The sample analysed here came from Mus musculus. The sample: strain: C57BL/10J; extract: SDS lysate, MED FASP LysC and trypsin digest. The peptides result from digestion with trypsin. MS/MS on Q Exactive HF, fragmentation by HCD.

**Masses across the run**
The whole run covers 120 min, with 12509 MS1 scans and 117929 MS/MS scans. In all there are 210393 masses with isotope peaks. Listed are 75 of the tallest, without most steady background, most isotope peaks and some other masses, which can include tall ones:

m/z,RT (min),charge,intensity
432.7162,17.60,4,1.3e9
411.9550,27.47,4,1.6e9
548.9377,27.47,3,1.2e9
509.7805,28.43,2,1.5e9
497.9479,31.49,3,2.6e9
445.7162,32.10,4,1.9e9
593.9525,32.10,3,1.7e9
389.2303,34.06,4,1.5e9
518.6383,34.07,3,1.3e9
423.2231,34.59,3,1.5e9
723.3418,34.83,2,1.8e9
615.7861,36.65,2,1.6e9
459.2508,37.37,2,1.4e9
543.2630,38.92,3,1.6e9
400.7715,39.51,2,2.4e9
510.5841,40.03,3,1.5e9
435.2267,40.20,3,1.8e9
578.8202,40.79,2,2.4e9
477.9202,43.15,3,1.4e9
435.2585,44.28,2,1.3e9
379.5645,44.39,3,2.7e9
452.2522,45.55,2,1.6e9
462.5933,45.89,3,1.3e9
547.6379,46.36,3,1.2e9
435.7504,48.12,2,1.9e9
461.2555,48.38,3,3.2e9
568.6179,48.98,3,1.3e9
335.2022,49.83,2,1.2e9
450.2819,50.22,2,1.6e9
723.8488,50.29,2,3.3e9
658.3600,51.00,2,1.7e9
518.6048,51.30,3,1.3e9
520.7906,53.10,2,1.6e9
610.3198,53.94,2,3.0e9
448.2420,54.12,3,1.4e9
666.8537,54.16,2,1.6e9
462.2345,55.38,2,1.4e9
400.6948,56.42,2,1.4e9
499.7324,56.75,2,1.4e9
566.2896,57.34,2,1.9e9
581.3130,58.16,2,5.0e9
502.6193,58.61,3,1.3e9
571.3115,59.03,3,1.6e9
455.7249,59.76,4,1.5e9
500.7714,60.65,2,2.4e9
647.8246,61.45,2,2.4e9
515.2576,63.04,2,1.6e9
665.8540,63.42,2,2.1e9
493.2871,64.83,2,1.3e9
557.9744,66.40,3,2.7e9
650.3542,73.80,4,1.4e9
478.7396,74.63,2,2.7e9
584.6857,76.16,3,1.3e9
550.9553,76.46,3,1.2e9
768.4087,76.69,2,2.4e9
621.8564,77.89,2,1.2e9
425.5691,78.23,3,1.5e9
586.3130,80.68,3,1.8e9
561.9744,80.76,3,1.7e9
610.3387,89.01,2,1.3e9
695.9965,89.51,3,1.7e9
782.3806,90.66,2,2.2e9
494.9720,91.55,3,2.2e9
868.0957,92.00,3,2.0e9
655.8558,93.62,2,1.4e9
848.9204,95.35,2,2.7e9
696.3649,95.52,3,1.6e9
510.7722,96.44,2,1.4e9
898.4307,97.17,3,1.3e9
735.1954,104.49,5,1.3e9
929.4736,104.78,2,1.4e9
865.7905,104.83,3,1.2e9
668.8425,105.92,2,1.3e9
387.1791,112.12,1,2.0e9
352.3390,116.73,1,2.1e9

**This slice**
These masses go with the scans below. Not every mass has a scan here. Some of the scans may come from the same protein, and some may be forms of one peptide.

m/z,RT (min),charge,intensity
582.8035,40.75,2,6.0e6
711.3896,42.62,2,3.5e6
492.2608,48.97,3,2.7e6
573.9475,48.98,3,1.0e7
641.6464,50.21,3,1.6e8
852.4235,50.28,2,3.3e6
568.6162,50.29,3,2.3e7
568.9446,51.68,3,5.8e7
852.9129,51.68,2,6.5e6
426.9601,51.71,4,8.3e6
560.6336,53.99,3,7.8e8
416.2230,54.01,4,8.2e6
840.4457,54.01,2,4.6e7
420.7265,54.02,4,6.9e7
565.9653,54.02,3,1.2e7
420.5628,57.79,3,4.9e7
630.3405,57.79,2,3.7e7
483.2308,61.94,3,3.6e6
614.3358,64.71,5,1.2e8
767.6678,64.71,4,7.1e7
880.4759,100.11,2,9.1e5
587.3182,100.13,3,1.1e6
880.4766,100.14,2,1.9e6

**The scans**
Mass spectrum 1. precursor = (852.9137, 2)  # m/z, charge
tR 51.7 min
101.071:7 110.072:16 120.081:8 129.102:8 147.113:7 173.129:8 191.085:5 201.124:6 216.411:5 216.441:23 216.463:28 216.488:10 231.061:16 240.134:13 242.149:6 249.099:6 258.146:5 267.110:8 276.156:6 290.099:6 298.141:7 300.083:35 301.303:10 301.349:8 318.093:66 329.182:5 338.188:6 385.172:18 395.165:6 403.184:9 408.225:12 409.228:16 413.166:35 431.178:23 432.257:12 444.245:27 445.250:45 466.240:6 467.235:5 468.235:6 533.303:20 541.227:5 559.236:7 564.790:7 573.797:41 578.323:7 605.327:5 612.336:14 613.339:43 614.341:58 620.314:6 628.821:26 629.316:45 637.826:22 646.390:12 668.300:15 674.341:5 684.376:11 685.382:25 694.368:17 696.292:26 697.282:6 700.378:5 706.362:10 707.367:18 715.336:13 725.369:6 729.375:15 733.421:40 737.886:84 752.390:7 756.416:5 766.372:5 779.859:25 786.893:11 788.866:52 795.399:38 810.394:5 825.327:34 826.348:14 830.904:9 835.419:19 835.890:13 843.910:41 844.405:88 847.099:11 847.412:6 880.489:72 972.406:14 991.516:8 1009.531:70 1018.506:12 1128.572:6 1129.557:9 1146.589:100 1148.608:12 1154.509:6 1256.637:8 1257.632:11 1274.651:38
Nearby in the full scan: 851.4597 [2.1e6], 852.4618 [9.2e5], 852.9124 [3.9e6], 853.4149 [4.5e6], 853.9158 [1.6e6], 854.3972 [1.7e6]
Fragment matches: 101.071 Q immonium | 110.072 H immonium | 120.081 F immonium | 129.102 y1-H2O | 147.113 y1 | 173.129 internal-SI-CO | 201.124 internal-SI | 231.061 b2 | 242.149 internal-IQ | 249.099 internal-HE-H2O | 258.146 y2-H2O | 267.110 internal-HE | 276.156 y2 | 290.099 a3 | 300.083 b3-H2O | 318.093 b3 | 329.182 internal-SIQ | 395.165 internal-QHE | 403.184 a4 | 431.178 b4 | 432.257 y3 | 466.240 internal-SIQH | 533.303 y4 | 541.227 b5-H2O | 559.236 b5 | 564.790 y9-H2O++ | 573.797 y9++ | 628.821 y10-H2O++ | 629.316 y10-NH3++ | 637.826 y10++ | 646.390 y5 | 668.300 a6 | 694.368 y11++ | 696.292 b6 | 715.336 b12++ | 729.375 y12-NH3++ | 733.421 y6 | 737.886 y12++ | 779.859 b13++ | 786.893 y13-NH3++ | 795.399 y13++ | 825.327 b7 | 843.910 precursor-H2O++ | 844.405 precursor-NH3++ | 880.489 y7 | 972.406 b8 | 991.516 y8-H2O | 1009.531 y8 | 1128.572 y9-H2O | 1129.557 y9-NH3 | 1146.589 y9 | 1154.509 b10-H2O | 1256.637 y10-H2O | 1257.632 y10-NH3 | 1274.651 y10
Rank 1: DN(+0.98)SIQHEFSLTREK (0.99)
Source protein: Thy-1 membrane glycoprotein (Thy1, P01831)

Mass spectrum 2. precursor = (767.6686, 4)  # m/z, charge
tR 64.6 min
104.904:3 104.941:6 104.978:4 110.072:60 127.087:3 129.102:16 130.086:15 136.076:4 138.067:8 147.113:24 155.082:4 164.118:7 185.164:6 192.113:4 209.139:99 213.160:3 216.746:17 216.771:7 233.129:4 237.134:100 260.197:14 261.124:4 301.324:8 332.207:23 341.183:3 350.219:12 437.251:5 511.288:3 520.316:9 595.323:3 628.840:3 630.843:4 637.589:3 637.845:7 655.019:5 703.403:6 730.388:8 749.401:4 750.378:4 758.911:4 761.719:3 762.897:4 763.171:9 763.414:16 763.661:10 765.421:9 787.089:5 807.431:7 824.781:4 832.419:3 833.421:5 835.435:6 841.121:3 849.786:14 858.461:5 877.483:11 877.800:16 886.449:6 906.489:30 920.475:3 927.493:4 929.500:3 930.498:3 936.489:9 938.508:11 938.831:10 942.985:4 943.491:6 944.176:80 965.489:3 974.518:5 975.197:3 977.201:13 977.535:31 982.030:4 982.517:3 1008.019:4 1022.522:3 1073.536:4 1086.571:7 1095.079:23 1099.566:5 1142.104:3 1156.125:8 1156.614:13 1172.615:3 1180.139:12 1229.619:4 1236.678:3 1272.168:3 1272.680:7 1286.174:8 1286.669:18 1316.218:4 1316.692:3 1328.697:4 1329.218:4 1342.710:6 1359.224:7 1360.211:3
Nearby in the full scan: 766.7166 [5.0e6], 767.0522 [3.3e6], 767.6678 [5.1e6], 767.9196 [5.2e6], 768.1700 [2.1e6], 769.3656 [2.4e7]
Fragment matches: 110.072 H immonium | 129.102 y1-H2O | 130.086 y1-NH3 | 136.076 Y immonium | 147.113 y1 | 185.164 internal-VL-CO | 209.139 a2 | 213.160 internal-VL | 233.129 internal-PY-CO | 237.134 b2 | 260.197 y2 | 261.124 internal-PY | 332.207 b3-H2O | 350.219 b3 | 437.251 b4 | 520.316 y4 | 595.323 b6 | 655.019 y16+++ | 703.403 y12++ | 730.388 y18+++ | 763.171 precursor-NH3++++ | 765.421 b8 | 787.089 y20+++ | 824.781 y21+++ | 832.419 y7-NH3 | 833.421 y7-NH3 isotope | 849.786 b23+++ | 858.461 y22+++ | 877.483 y23+++ | 906.489 y24+++ | 936.489 b25+++ | 944.176 y25+++ | 977.201 y26+++ | 977.535 y26+++ isotope | 982.030 y16++ | 1086.571 y18-NH3++ | 1095.079 y18++ | 1180.139 y20++ | 1236.678 y21++ | 1342.710 b13 | 1359.224 y24++
Rank 1: HVLSGTLGIPEHTYRSRVTLSNQPYIK at M+1 (0.99)
Source protein: Thy-1 membrane glycoprotein (Thy1, P01831)

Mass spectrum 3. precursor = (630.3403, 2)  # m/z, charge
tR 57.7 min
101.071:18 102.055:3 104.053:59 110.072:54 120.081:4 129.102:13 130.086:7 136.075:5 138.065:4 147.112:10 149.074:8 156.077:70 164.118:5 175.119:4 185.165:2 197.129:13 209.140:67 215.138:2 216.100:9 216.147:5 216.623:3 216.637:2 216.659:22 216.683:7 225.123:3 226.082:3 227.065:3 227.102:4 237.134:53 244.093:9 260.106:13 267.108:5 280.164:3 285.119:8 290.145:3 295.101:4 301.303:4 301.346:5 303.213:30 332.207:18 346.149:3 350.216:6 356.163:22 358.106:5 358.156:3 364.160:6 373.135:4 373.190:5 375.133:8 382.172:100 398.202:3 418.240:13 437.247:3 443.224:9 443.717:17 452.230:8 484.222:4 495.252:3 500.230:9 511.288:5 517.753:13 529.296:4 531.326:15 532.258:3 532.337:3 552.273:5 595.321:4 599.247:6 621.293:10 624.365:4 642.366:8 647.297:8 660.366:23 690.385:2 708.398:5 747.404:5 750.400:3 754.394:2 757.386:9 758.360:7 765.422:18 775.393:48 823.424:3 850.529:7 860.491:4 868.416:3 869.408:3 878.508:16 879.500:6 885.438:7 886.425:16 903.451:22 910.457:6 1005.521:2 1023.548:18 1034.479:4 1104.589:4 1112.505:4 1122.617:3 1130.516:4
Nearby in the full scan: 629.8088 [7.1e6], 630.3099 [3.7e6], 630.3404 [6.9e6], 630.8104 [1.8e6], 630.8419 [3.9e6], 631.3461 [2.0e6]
Fragment matches: 102.055 E immonium | 110.072 H immonium | 138.065 y1-H2O | 156.077 y1 | 197.129 internal-TL-H2O | 209.140 a2 | 215.138 internal-TL | 227.102 internal-PE | 237.134 b2 | 267.108 y2-H2O | 285.119 y2 | 332.207 b3-H2O | 350.216 b3 | 364.160 y3-H2O | 382.172 y3 | 437.247 b4 | 495.252 y4 | 552.273 y5 | 595.321 b6 | 690.385 b7-H2O | 708.398 b7 | 747.404 b8-H2O | 765.422 b8 | 823.424 y8 | 860.491 b9-H2O | 878.508 b9 | 910.457 y9 | 1005.521 y10-H2O | 1023.548 y10 | 1104.589 b11 | 1122.617 y11
Rank 1: HVLSGTLGIPEH (0.99)
Source protein: Thy-1 membrane glycoprotein (Thy1, P01831)

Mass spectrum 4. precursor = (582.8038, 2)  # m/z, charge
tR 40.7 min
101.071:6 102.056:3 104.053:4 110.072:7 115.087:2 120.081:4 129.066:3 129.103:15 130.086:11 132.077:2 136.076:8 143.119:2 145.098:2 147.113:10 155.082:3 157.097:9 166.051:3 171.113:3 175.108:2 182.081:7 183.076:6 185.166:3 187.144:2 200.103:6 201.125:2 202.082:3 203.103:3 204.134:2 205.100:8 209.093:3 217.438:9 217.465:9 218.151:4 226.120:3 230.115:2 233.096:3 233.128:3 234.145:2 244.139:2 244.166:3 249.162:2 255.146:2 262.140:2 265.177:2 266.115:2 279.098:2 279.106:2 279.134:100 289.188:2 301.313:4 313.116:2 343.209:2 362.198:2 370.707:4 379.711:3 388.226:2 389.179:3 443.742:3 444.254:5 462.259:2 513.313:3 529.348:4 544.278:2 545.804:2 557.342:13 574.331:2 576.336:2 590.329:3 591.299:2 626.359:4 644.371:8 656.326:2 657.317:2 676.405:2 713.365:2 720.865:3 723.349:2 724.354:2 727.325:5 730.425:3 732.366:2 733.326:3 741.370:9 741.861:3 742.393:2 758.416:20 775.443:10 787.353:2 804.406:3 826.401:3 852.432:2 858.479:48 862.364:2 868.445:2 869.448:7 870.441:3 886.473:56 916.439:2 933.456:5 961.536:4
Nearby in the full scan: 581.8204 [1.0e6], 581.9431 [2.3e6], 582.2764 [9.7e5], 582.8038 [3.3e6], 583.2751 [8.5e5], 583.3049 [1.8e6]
Fragment matches: 101.071 Q immonium | 136.076 Y immonium | 182.081 y1 | 201.125 internal-VT | 202.082 internal-SN | 226.120 internal-QP | 244.139 b2 | 279.134 y2 | 343.209 b3 | 370.707 b7-H2O++ | 379.711 b7++ | 389.179 y3-H2O | 443.742 b8++ | 444.254 b4 | 529.348 a5 | 557.342 b5 | 626.359 b6-H2O | 644.371 b6 | 730.425 a7 | 758.416 b7 | 858.479 a8 | 869.448 b8-NH3 | 886.473 b8
Rank 1: SRVTLSNQPY (0.99)
Source protein: Thy-1 membrane glycoprotein (Thy1, P01831)

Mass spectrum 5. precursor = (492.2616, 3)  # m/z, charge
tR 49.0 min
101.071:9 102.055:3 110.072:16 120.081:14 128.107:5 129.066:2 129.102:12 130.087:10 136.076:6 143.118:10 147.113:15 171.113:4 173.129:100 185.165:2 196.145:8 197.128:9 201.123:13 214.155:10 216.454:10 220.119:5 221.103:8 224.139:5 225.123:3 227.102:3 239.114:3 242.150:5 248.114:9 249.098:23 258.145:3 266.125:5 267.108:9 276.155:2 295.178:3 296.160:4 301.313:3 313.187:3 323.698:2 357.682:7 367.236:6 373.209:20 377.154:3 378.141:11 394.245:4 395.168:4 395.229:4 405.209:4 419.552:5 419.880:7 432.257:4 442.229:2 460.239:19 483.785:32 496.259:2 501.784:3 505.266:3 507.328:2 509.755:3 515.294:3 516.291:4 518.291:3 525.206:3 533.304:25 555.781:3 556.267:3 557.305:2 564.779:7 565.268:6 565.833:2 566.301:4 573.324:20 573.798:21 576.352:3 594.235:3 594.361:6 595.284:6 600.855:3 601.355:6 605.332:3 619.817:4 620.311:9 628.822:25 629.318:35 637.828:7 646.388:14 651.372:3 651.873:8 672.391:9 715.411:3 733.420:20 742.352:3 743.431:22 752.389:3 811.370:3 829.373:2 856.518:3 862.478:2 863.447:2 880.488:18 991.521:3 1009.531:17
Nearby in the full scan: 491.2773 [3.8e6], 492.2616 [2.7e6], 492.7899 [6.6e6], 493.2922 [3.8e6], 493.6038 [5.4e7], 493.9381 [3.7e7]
Against scan 1, this peptide measures about 230.05 Da lighter. The peaks in common include that scan's y3, y4, y5, y6, y7, y8, y9++ and y10++. Moved by the same mass: scan 1's b4 to 201.123 (b2 here), b7 to 595.284 (b5 here), b8 to 742.352 (b6 here).
Fragment matches: 101.071 Q immonium | 102.055 E immonium | 110.072 H immonium | 120.081 F immonium | 129.102 y1-H2O | 130.087 y1-NH3 | 147.113 y1 | 173.129 a2 | 201.123 b2 | 214.155 internal-IQ-CO | 239.114 internal-HE-CO | 242.150 internal-IQ | 249.098 internal-HE-H2O | 258.145 y2-H2O | 266.125 internal-QH | 267.108 internal-HE | 276.155 y2 | 323.698 y5++ | 377.154 internal-QHE-H2O | 395.168 internal-QHE | 432.257 y3 | 496.259 y8-H2O++ | 505.266 y8++ | 515.294 y4-H2O | 533.304 y4 | 573.798 y9++ | 595.284 b5 | 628.822 y10-H2O++ | 629.318 y10-NH3++ | 637.828 y10++ | 646.388 y5 | 715.411 y6-H2O | 733.420 y6 | 742.352 b6 | 811.370 b7-H2O | 862.478 y7-H2O | 880.488 y7 | 991.521 y8-H2O | 1009.531 y8
Rank 1: SIQHEFSLTREK (0.99)
Source protein: Thy-1 membrane glycoprotein (Thy1, P01831)

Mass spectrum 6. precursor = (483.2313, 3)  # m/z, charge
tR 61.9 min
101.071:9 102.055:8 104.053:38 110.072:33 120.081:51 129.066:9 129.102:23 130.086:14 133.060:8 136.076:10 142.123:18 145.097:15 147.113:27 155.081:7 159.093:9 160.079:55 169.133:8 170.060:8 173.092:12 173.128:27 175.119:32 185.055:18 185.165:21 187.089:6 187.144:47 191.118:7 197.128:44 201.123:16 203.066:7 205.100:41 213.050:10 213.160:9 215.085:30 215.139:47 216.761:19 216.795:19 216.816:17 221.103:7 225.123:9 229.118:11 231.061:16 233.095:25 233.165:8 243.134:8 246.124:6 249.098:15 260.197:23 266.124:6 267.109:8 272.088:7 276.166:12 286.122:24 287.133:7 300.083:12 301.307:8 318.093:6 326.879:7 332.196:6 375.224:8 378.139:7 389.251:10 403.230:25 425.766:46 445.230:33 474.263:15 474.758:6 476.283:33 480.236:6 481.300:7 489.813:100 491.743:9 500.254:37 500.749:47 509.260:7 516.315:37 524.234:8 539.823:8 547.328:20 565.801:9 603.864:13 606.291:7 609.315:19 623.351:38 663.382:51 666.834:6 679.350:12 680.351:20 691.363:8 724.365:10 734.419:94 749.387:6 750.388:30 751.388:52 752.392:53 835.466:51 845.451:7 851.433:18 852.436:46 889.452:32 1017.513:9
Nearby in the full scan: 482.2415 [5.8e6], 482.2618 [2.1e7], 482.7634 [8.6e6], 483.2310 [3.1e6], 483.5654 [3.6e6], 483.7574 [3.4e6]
Against scan 1, the neutral mass is about 257.14 Da lighter. The peaks in common include scan 1's b2 and b3. Shifted by that mass: that scan's y3 to 175.119 (y1 here), y4 to 276.166 (y2 here), y5 to 389.251 (y3 here), y6 to 476.283 (y4 here), y7 to 623.351 (y5 here).
Fragment matches: 101.071 Q immonium | 102.055 E immonium | 110.072 H immonium | 120.081 F immonium | 175.119 y1 | 203.066 a2 | 213.050 b2-H2O | 231.061 b2 | 276.166 y2 | 300.083 b3-H2O | 318.093 b3 | 389.251 y3 | 445.230 y7++ | 476.283 y4 | 500.254 y8-H2O++ | 500.749 y8-NH3++ | 509.260 y8++ | 565.801 y9++ | 609.315 y10++ | 623.351 y5 | 666.834 y11++ | 752.392 y6 | 889.452 y7 | 1017.513 y8
Rank 1: DN(+0.98)SIQHEFSLTR (0.99)
Source protein: Thy-1 membrane glycoprotein (Thy1, P01831)

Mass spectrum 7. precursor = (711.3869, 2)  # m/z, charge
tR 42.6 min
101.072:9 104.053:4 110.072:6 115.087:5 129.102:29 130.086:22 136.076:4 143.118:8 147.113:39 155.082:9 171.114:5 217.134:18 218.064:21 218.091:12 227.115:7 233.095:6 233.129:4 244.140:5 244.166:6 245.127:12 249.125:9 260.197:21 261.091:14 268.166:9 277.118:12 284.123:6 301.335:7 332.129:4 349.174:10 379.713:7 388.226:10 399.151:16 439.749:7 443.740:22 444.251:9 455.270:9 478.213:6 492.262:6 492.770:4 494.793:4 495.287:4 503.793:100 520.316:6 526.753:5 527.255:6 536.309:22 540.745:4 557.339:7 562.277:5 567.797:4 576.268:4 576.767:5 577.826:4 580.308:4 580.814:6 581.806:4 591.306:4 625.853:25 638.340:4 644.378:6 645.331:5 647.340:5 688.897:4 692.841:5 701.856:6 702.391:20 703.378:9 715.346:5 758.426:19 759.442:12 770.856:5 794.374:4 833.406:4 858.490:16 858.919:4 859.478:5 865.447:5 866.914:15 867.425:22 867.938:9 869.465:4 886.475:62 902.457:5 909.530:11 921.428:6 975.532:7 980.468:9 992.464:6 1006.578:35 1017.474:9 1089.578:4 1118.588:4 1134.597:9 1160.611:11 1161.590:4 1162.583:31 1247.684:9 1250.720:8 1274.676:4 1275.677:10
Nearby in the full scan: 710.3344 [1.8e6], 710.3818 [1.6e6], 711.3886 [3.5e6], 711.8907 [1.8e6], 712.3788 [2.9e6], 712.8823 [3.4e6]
Fragment matches: 101.072 Q immonium | 129.102 y1-H2O | 130.086 y1-NH3 | 136.076 Y immonium | 147.113 y1 | 227.115 b2-NH3 | 244.140 b2 | 260.197 y2 | 379.713 b7++ | 443.740 b8++ | 444.251 b4 | 536.309 y4 | 557.339 b5 | 580.814 y10-H2O++ | 581.806 b10++ | 638.340 b11++ | 644.378 b6 | 647.340 y5-NH3 | 702.391 precursor-H2O++ | 758.426 b7 | 865.447 y7 | 869.465 b8-NH3 | 886.475 b8 | 1134.597 a10 | 1160.611 y10-H2O | 1162.583 b10 | 1247.684 a11 | 1275.677 b11
Rank 1: SRVTLSNQP(+15.99)YIK (0.40)
Source protein: Thy-1 membrane glycoprotein (Thy1, P01831), if the peptide is right

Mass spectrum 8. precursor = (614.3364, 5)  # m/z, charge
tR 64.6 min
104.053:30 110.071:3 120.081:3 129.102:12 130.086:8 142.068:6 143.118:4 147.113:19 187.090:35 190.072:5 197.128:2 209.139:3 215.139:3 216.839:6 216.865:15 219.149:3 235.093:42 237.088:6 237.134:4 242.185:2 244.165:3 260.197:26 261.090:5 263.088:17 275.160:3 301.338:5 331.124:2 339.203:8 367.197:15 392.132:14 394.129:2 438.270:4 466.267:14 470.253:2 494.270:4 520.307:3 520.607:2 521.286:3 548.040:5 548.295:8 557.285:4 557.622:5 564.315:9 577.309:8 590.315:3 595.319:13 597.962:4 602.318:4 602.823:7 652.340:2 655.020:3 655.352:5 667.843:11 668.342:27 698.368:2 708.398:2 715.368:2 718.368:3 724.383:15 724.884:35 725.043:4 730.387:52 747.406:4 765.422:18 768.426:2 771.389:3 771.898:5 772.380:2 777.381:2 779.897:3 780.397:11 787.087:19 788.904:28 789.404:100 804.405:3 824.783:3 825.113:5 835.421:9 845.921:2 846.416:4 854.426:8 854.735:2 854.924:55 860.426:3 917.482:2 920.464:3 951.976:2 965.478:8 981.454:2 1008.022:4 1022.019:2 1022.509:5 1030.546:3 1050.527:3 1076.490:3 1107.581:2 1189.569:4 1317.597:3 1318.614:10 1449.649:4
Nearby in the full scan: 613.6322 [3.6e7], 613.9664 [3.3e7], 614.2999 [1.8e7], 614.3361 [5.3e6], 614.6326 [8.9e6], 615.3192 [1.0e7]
Fragment matches: 110.071 H immonium | 129.102 y1-H2O | 130.086 y1-NH3 | 147.113 y1 | 209.139 a2 | 237.134 b2 | 242.185 y2-H2O | 260.197 y2 | 494.270 b5 | 520.307 y4 | 577.309 b6-H2O | 595.319 b6 | 655.020 y16+++ | 655.352 y16+++ isotope | 708.398 b7 | 730.387 y18+++ | 747.406 b8-H2O | 765.422 b8 | 787.087 y20+++ | 824.783 y21+++ | 825.113 y21+++ isotope
Rank 1: HVLSGTLGIPEHTYRSRVTLSNQPYIK at M+1 (0.90)
Source protein: Thy-1 membrane glycoprotein (Thy1, P01831)

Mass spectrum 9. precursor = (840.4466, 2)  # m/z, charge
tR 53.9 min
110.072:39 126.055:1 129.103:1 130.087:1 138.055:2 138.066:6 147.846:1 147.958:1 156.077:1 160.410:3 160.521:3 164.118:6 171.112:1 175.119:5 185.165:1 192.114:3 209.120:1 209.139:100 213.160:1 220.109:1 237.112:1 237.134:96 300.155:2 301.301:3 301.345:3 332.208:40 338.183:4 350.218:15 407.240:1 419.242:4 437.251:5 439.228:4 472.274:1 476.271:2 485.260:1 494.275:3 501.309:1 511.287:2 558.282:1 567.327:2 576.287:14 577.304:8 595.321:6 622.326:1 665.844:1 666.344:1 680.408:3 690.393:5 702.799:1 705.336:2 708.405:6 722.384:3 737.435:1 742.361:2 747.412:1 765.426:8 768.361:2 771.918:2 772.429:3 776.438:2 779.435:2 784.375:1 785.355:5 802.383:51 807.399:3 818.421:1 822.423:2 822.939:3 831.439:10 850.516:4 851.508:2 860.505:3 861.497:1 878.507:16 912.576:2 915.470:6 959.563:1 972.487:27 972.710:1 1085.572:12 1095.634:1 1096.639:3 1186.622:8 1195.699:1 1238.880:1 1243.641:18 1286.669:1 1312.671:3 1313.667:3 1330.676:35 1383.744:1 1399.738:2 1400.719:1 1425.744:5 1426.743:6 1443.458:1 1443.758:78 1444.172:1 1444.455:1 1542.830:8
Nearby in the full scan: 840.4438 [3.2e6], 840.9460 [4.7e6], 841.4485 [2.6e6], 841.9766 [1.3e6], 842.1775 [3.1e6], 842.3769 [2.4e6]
Relative to scan 3, the neutral mass is about 420.21 Da heavier. Shared peaks include that scan's b2, b3, b4, b6, b7, b8 and b9. Moved by the same mass: that scan's y1 to 576.287 (y4 here), y2 to 705.336 (y5 here), y3 to 802.383 (y6 here), y4 to 915.470 (y7 here), y5 to 972.487 (y8 here).
Fragment matches: 110.072 H immonium | 171.112 internal-LG | 175.119 y1 | 185.165 internal-VL-CO | 209.139 a2 | 213.160 internal-VL | 237.134 b2 | 332.208 b3-H2O | 338.183 y2 | 350.218 b3 | 419.242 b4-H2O | 437.251 b4 | 439.228 y3 | 494.275 b5 | 558.282 y4-H2O | 567.327 a6 | 576.287 y4 | 577.304 b6-H2O | 595.321 b6 | 622.326 y11++ | 665.844 y12++ | 666.344 y12++ isotope | 680.408 a7 | 690.393 b7-H2O | 705.336 y5 | 708.405 b7 | 722.384 y13++ | 737.435 a8 | 747.412 b8-H2O | 765.426 b8 | 771.918 y14++ | 784.375 y6-H2O | 785.355 y6-NH3 | 802.383 y6 | 831.439 precursor-H2O++ | 850.516 a9 | 860.505 b9-H2O | 878.507 b9 | 915.470 y7 | 972.487 y8 | 1085.572 y9 | 1186.622 y10 | 1243.641 y11 | 1312.671 y12-H2O | 1313.667 y12-H2O isotope | 1330.676 y12 | 1425.744 y13-H2O | 1426.743 y13-NH3 | 1443.758 y13 | 1542.830 y14
Rank 1: HVLSGTLGIPEHTYR (0.99)
Source protein: Thy-1 membrane glycoprotein (Thy1, P01831)

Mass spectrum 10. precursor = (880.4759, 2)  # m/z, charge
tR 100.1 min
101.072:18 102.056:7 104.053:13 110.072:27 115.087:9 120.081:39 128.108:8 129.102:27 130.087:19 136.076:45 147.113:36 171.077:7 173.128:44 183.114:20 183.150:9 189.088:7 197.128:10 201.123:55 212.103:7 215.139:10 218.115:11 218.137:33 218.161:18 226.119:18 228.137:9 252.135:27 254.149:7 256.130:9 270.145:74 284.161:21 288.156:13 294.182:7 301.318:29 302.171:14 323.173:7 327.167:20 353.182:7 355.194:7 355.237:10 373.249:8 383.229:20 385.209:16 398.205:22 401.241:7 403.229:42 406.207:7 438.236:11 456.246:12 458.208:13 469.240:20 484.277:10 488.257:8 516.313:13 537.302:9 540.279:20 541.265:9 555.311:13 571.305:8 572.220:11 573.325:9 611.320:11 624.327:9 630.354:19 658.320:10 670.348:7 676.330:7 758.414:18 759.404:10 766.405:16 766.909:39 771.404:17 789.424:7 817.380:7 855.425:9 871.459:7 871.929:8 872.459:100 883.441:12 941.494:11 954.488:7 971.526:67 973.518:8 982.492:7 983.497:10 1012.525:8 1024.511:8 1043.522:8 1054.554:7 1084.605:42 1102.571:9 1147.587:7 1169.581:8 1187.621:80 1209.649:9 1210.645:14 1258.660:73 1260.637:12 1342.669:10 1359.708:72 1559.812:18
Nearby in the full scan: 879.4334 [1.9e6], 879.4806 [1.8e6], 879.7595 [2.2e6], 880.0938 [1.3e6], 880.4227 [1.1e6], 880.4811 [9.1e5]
Fragment matches: 101.072 Q immonium | 171.077 internal-TS-H2O | 173.128 a2 | 183.114 b2-H2O | 189.088 internal-TS | 197.128 internal-LT-H2O | 201.123 b2 | 215.139 internal-LT | 270.145 b3-H2O | 284.161 internal-TSL-H2O | 288.156 b3 | 302.171 internal-TSL | 383.229 b4-H2O | 401.241 b4 | 403.229 y3 | 484.277 b5-H2O | 516.313 y4 | 555.311 b6-H2O | 573.325 b6 | 630.354 y5 | 658.320 b7-H2O | 676.330 b7 | 758.414 y6 | 771.404 b8-H2O | 789.424 b8 | 855.425 y7-NH3 | 871.459 precursor-H2O++ | 872.459 y7 | 954.488 y8-NH3 | 971.526 y8 | 1084.605 y9 | 1187.621 y10 | 1258.660 y11 | 1342.669 y12-NH3 | 1359.708 y12 | 1559.812 y14
Rank 1: VTSLTACLVNQNLRLD (0.99)
Source protein: Thy-1 membrane glycoprotein (Thy1, P01831)

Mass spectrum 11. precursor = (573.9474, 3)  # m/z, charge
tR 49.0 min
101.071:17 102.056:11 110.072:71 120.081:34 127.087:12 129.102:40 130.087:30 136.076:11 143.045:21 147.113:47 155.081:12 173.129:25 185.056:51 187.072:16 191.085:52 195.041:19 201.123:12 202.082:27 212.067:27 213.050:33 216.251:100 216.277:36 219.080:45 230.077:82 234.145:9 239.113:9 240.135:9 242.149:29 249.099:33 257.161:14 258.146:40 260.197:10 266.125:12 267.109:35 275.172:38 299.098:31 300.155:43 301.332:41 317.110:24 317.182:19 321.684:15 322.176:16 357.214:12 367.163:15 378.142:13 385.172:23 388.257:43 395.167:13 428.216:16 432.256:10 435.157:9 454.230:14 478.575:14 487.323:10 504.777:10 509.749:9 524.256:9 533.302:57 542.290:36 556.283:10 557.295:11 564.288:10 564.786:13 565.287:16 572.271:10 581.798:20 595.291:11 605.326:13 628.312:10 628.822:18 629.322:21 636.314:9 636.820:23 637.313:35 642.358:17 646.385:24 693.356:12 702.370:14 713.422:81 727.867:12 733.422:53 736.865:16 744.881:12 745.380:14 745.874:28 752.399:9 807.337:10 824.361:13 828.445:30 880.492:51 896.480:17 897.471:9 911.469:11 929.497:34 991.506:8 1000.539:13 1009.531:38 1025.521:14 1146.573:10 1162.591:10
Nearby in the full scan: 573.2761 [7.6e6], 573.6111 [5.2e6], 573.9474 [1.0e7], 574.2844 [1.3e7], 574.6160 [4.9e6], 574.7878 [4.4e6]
Against scan 1, the neutral mass is about 15.01 Da heavier. The peaks in common include scan 1's y1, y3, y4, y5, y6, y7 and y8.
Fragment matches: 101.071 Q immonium | 102.056 E immonium | 110.072 H immonium | 120.081 F immonium | 129.102 y1-H2O | 130.087 y1-NH3 | 147.113 y1 | 202.082 a2 | 212.067 b2-H2O | 213.050 b2-NH3 | 230.077 b2 | 258.146 y2-H2O | 299.098 b3-H2O | 317.110 b3 | 432.256 y3 | 533.302 y4 | 581.798 y9++ | 636.820 y10-H2O++ | 637.313 y10-NH3++ | 646.385 y5 | 693.356 y11-H2O++ | 702.370 y11++ | 733.422 y6 | 745.874 y12++ | 880.492 y7 | 991.506 y8-H2O | 1009.531 y8 | 1162.591 y9
Rank 1: DNSIQH(+15.99)EFSLTREK (0.75)
Source protein: Thy-1 membrane glycoprotein (Thy1, P01831), if the peptide is right

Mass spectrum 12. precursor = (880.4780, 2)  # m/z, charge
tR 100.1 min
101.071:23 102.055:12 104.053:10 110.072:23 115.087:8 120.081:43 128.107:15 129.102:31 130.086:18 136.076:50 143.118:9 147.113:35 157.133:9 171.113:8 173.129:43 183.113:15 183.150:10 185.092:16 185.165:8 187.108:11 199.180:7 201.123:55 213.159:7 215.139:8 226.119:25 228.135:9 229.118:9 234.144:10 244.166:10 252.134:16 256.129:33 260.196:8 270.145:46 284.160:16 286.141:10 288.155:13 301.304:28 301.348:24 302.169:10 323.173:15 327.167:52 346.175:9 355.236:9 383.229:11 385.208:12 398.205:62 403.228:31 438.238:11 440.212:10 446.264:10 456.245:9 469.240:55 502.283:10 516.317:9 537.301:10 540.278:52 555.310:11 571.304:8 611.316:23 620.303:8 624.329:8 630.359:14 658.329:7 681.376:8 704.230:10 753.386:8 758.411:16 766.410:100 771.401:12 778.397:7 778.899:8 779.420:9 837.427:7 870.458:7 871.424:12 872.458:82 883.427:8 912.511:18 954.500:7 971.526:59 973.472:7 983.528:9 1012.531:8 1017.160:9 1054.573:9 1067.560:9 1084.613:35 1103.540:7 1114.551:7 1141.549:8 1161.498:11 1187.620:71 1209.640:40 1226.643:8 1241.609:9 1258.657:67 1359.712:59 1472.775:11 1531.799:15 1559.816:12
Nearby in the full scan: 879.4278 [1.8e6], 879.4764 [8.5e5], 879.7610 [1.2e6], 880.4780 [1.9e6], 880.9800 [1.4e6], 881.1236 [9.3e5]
Same precursor as scan 10 and at about the same time. Recurring here: scan 10's y6, y7, y8, y9, y10, y11, y12 and y14.
Fragment matches: 101.071 Q immonium | 173.129 a2 | 183.113 b2-H2O | 201.123 b2 | 229.118 y2-H2O | 270.145 b3-H2O | 284.160 internal-TSL-H2O | 288.155 b3 | 302.169 internal-TSL | 383.229 b4-H2O | 403.228 y3 | 502.283 b5 | 516.317 y4 | 555.310 b6-H2O | 630.359 y5 | 658.329 b7-H2O | 758.411 y6 | 771.401 b8-H2O | 872.458 y7 | 954.500 y8-NH3 | 971.526 y8 | 1084.613 y9 | 1187.620 y10 | 1241.609 y11-NH3 | 1258.657 y11 | 1359.712 y12 | 1472.775 y13 | 1559.816 y14
Rank 1: VTSLTACLVNQNLRLD (0.90)
Source protein: Thy-1 membrane glycoprotein (Thy1, P01831)

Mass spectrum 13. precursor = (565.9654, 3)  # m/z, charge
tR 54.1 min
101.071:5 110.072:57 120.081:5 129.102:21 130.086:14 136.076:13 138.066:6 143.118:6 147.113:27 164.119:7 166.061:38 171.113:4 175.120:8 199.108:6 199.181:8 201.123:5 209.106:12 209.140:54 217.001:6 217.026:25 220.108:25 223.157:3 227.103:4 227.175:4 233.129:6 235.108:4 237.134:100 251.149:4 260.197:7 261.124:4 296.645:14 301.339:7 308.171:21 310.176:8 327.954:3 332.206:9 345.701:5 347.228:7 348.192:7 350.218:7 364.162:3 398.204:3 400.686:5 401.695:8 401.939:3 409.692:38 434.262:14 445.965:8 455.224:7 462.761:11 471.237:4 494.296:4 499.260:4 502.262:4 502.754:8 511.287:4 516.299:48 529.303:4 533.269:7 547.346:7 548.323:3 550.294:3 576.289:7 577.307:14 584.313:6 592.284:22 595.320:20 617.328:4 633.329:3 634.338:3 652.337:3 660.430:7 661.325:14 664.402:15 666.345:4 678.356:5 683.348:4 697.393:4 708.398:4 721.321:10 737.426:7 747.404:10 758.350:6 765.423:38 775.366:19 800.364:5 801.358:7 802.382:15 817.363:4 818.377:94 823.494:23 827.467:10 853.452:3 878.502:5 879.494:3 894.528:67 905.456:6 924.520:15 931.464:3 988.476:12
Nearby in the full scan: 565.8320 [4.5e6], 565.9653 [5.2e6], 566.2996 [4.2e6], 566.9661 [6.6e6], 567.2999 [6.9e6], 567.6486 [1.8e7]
Fragment matches: 110.072 H immonium | 136.076 Y immonium | 143.118 internal-LG-CO | 171.113 internal-LG | 175.120 y1 | 199.108 internal-PE-CO | 201.123 internal-LS | 209.140 a2 | 227.103 internal-PE | 237.134 b2 | 296.645 y4++ | 332.206 b3-H2O | 345.701 b7-H2O++ | 350.218 b3 | 400.686 y6-H2O++ | 409.692 y6++ | 577.307 b6-H2O | 592.284 y4 | 595.320 b6 | 708.398 b7 | 721.321 y5 | 737.426 a8 | 747.404 b8-H2O | 765.423 b8 | 800.364 y6-H2O | 801.358 y6-NH3 | 818.377 y6 | 878.502 b9 | 931.464 y7 | 988.476 y8
Rank 1: HVLSGTLGIPEH(+15.99)TYR (0.30)
Source protein: Thy-1 membrane glycoprotein (Thy1, P01831), if the peptide is right

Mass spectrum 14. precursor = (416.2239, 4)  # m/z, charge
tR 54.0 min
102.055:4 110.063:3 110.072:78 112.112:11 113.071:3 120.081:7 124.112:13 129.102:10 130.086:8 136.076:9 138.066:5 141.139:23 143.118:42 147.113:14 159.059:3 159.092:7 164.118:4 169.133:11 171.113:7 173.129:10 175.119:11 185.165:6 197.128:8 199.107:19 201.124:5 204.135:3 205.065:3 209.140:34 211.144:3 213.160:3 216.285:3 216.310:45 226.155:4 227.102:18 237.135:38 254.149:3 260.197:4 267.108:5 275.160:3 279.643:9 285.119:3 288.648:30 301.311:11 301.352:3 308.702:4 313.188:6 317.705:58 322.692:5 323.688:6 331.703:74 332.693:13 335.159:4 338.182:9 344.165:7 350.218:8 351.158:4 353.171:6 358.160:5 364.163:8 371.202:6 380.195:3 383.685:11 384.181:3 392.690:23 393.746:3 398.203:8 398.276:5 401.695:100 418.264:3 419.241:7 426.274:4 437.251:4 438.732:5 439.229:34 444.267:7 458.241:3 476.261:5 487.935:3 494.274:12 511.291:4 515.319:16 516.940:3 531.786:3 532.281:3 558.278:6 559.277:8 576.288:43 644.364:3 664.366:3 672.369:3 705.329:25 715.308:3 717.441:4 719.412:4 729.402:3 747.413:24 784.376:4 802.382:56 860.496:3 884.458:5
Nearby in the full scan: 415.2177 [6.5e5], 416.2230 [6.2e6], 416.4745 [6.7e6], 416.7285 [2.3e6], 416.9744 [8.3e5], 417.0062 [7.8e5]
Against scan 9, the neutral mass is about 18.01 Da lighter. Shared peaks include that scan's b4, b5, y1, y2, y3, y4, y5 and y6. Shifted by that mass: scan 9's b8 to 747.413, b9 to 860.496.
Fragment matches: 102.055 E immonium | 110.072 H immonium | 136.076 Y immonium | 143.118 internal-LG-CO | 169.133 internal-T(-18.01)L-CO | 171.113 internal-LG | 173.129 internal-LS-CO | 175.119 y1 | 185.165 internal-VL-CO | 197.128 internal-T(-18.01)L | 199.107 internal-PE-CO | 201.124 internal-LS | 209.140 a2 | 211.144 internal-IP | 213.160 internal-VL | 227.102 internal-PE | 237.135 b2 | 254.149 internal-GT(-18.01)L | 267.108 internal-EH | 279.643 y4-H2O++ | 288.648 y4++ | 338.182 y2 | 344.165 y5-H2O++ | 350.218 b3 | 353.171 y5++ | 364.163 internal-PEH | 392.690 y6-H2O++ | 401.695 y6++ | 419.241 b4-H2O | 437.251 b4 | 439.229 y3 | 458.241 y7++ | 476.261 b5-H2O | 494.274 b5 | 558.278 y4-H2O | 576.288 y4 | 705.329 y5 | 729.402 b8-H2O | 747.413 b8 | 784.376 y6-H2O | 802.382 y6 | 860.496 b9
Rank 1: HVLSGT(-18.01)LGIPEHTYR (0.85)
Source protein: Thy-1 membrane glycoprotein (Thy1, P01831)

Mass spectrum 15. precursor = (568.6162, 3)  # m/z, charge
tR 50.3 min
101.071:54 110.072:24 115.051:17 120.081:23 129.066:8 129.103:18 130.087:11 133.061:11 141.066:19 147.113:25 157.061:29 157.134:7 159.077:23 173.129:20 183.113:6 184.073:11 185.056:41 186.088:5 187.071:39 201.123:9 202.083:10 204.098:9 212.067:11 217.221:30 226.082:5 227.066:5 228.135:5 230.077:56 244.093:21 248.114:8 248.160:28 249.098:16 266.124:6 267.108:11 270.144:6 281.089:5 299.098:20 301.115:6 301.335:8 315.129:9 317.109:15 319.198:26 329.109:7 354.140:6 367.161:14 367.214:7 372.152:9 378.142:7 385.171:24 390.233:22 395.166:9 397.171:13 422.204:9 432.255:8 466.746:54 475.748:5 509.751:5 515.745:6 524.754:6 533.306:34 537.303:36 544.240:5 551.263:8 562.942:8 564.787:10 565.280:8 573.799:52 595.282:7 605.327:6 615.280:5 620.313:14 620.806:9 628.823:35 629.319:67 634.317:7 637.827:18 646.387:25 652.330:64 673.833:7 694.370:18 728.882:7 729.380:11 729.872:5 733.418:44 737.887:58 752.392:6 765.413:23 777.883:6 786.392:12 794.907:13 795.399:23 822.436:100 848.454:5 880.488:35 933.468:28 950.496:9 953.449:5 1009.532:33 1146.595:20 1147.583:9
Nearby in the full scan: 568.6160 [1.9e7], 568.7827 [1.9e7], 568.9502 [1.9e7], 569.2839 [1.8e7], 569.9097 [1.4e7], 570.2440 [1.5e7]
Against scan 1, this peptide measures about 0.99 Da lighter. Recurring here: that scan's y6, y7, y8, y9, y9++, y10++, y11++ and y12++. Shifted by that mass, divided by the ion's charge: scan 1's b2 to 230.077, b3 to 317.109, y13++ to 794.907.
Fragment matches: 101.071 Q immonium | 110.072 H immonium | 120.081 F immonium | 129.103 y1-H2O | 130.087 y1-NH3 | 147.113 y1 | 202.083 a2 | 212.067 b2-H2O | 230.077 b2 | 299.098 b3-H2O | 317.109 b3 | 367.214 y6++ | 395.166 internal-QHE | 432.255 y3 | 533.306 y4 | 562.942 precursor-NH3+++ | 565.280 y9-NH3++ | 573.799 y9++ | 628.823 y10-H2O++ | 629.319 y10-NH3++ | 637.827 y10++ | 646.387 y5 | 694.370 y11++ | 728.882 y12-H2O++ | 729.380 y12-NH3++ | 733.418 y6 | 737.887 y12++ | 786.392 y13-NH3++ | 794.907 y13++ | 880.488 y7 | 1009.532 y8 | 1146.595 y9
Rank 1: DNSIQHEFSLTREK (0.99)
Source protein: Thy-1 membrane glycoprotein (Thy1, P01831)
Likely co-fragmented peptide: ADQGLDFAATK (2+), giving 187.071 b2 | 248.160 y2 | 315.129 b3 | 319.198 y3 | 372.152 b4 | 390.233 y4 | 537.303 y5 | 652.330 y6 | 765.413 y7 | 822.436 y8 | 950.496 y9

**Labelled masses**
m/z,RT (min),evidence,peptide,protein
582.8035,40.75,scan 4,SRVTLSNQPY,Thy1
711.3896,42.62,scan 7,SRVTLSNQP(+15.99)YIK (only a guess),"Thy1, if the peptide is right"
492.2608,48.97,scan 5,SIQHEFSLTREK,Thy1
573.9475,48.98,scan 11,DNSIQH(+15.99)EFSLTREK (uncertain),"Thy1, if the peptide is right"
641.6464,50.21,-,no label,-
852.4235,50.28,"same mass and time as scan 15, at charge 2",DNSIQHEFSLTREK,Thy1
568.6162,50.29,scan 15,DNSIQHEFSLTREK,Thy1
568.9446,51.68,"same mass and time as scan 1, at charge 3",DN(+0.98)SIQHEFSLTREK,Thy1
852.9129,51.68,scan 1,DN(+0.98)SIQHEFSLTREK,Thy1
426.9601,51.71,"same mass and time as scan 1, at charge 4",DN(+0.98)SIQHEFSLTREK,Thy1
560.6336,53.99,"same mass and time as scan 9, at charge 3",HVLSGTLGIPEHTYR,Thy1
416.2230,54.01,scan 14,HVLSGT(-18.01)LGIPEHTYR,Thy1
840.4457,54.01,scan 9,HVLSGTLGIPEHTYR,Thy1
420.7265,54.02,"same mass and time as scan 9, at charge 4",HVLSGTLGIPEHTYR,Thy1
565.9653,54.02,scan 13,HVLSGTLGIPEH(+15.99)TYR (only a guess),"Thy1, if the peptide is right"
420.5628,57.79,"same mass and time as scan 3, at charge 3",HVLSGTLGIPEH,Thy1
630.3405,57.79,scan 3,HVLSGTLGIPEH,Thy1
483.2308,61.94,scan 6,DN(+0.98)SIQHEFSLTR,Thy1
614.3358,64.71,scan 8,HVLSGTLGIPEHTYRSRVTLSNQPYIK at M+1,Thy1
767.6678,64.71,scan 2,HVLSGTLGIPEHTYRSRVTLSNQPYIK at M+1,Thy1
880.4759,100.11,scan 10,VTSLTACLVNQNLRLD,Thy1
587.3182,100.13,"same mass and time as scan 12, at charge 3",VTSLTACLVNQNLRLD,Thy1
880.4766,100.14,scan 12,VTSLTACLVNQNLRLD,Thy1

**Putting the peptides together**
- Scans 1, 2, 3, 4, 5, 6, 8, 9, 10, 12, 14 and 15: 8 peptides of Thy-1 membrane glycoprotein (Thy1, P01831). These scans cover residues 22-37, 46-59 and 62-88 of its 162 residues. Scans 7, 11 and 13 may belong here too.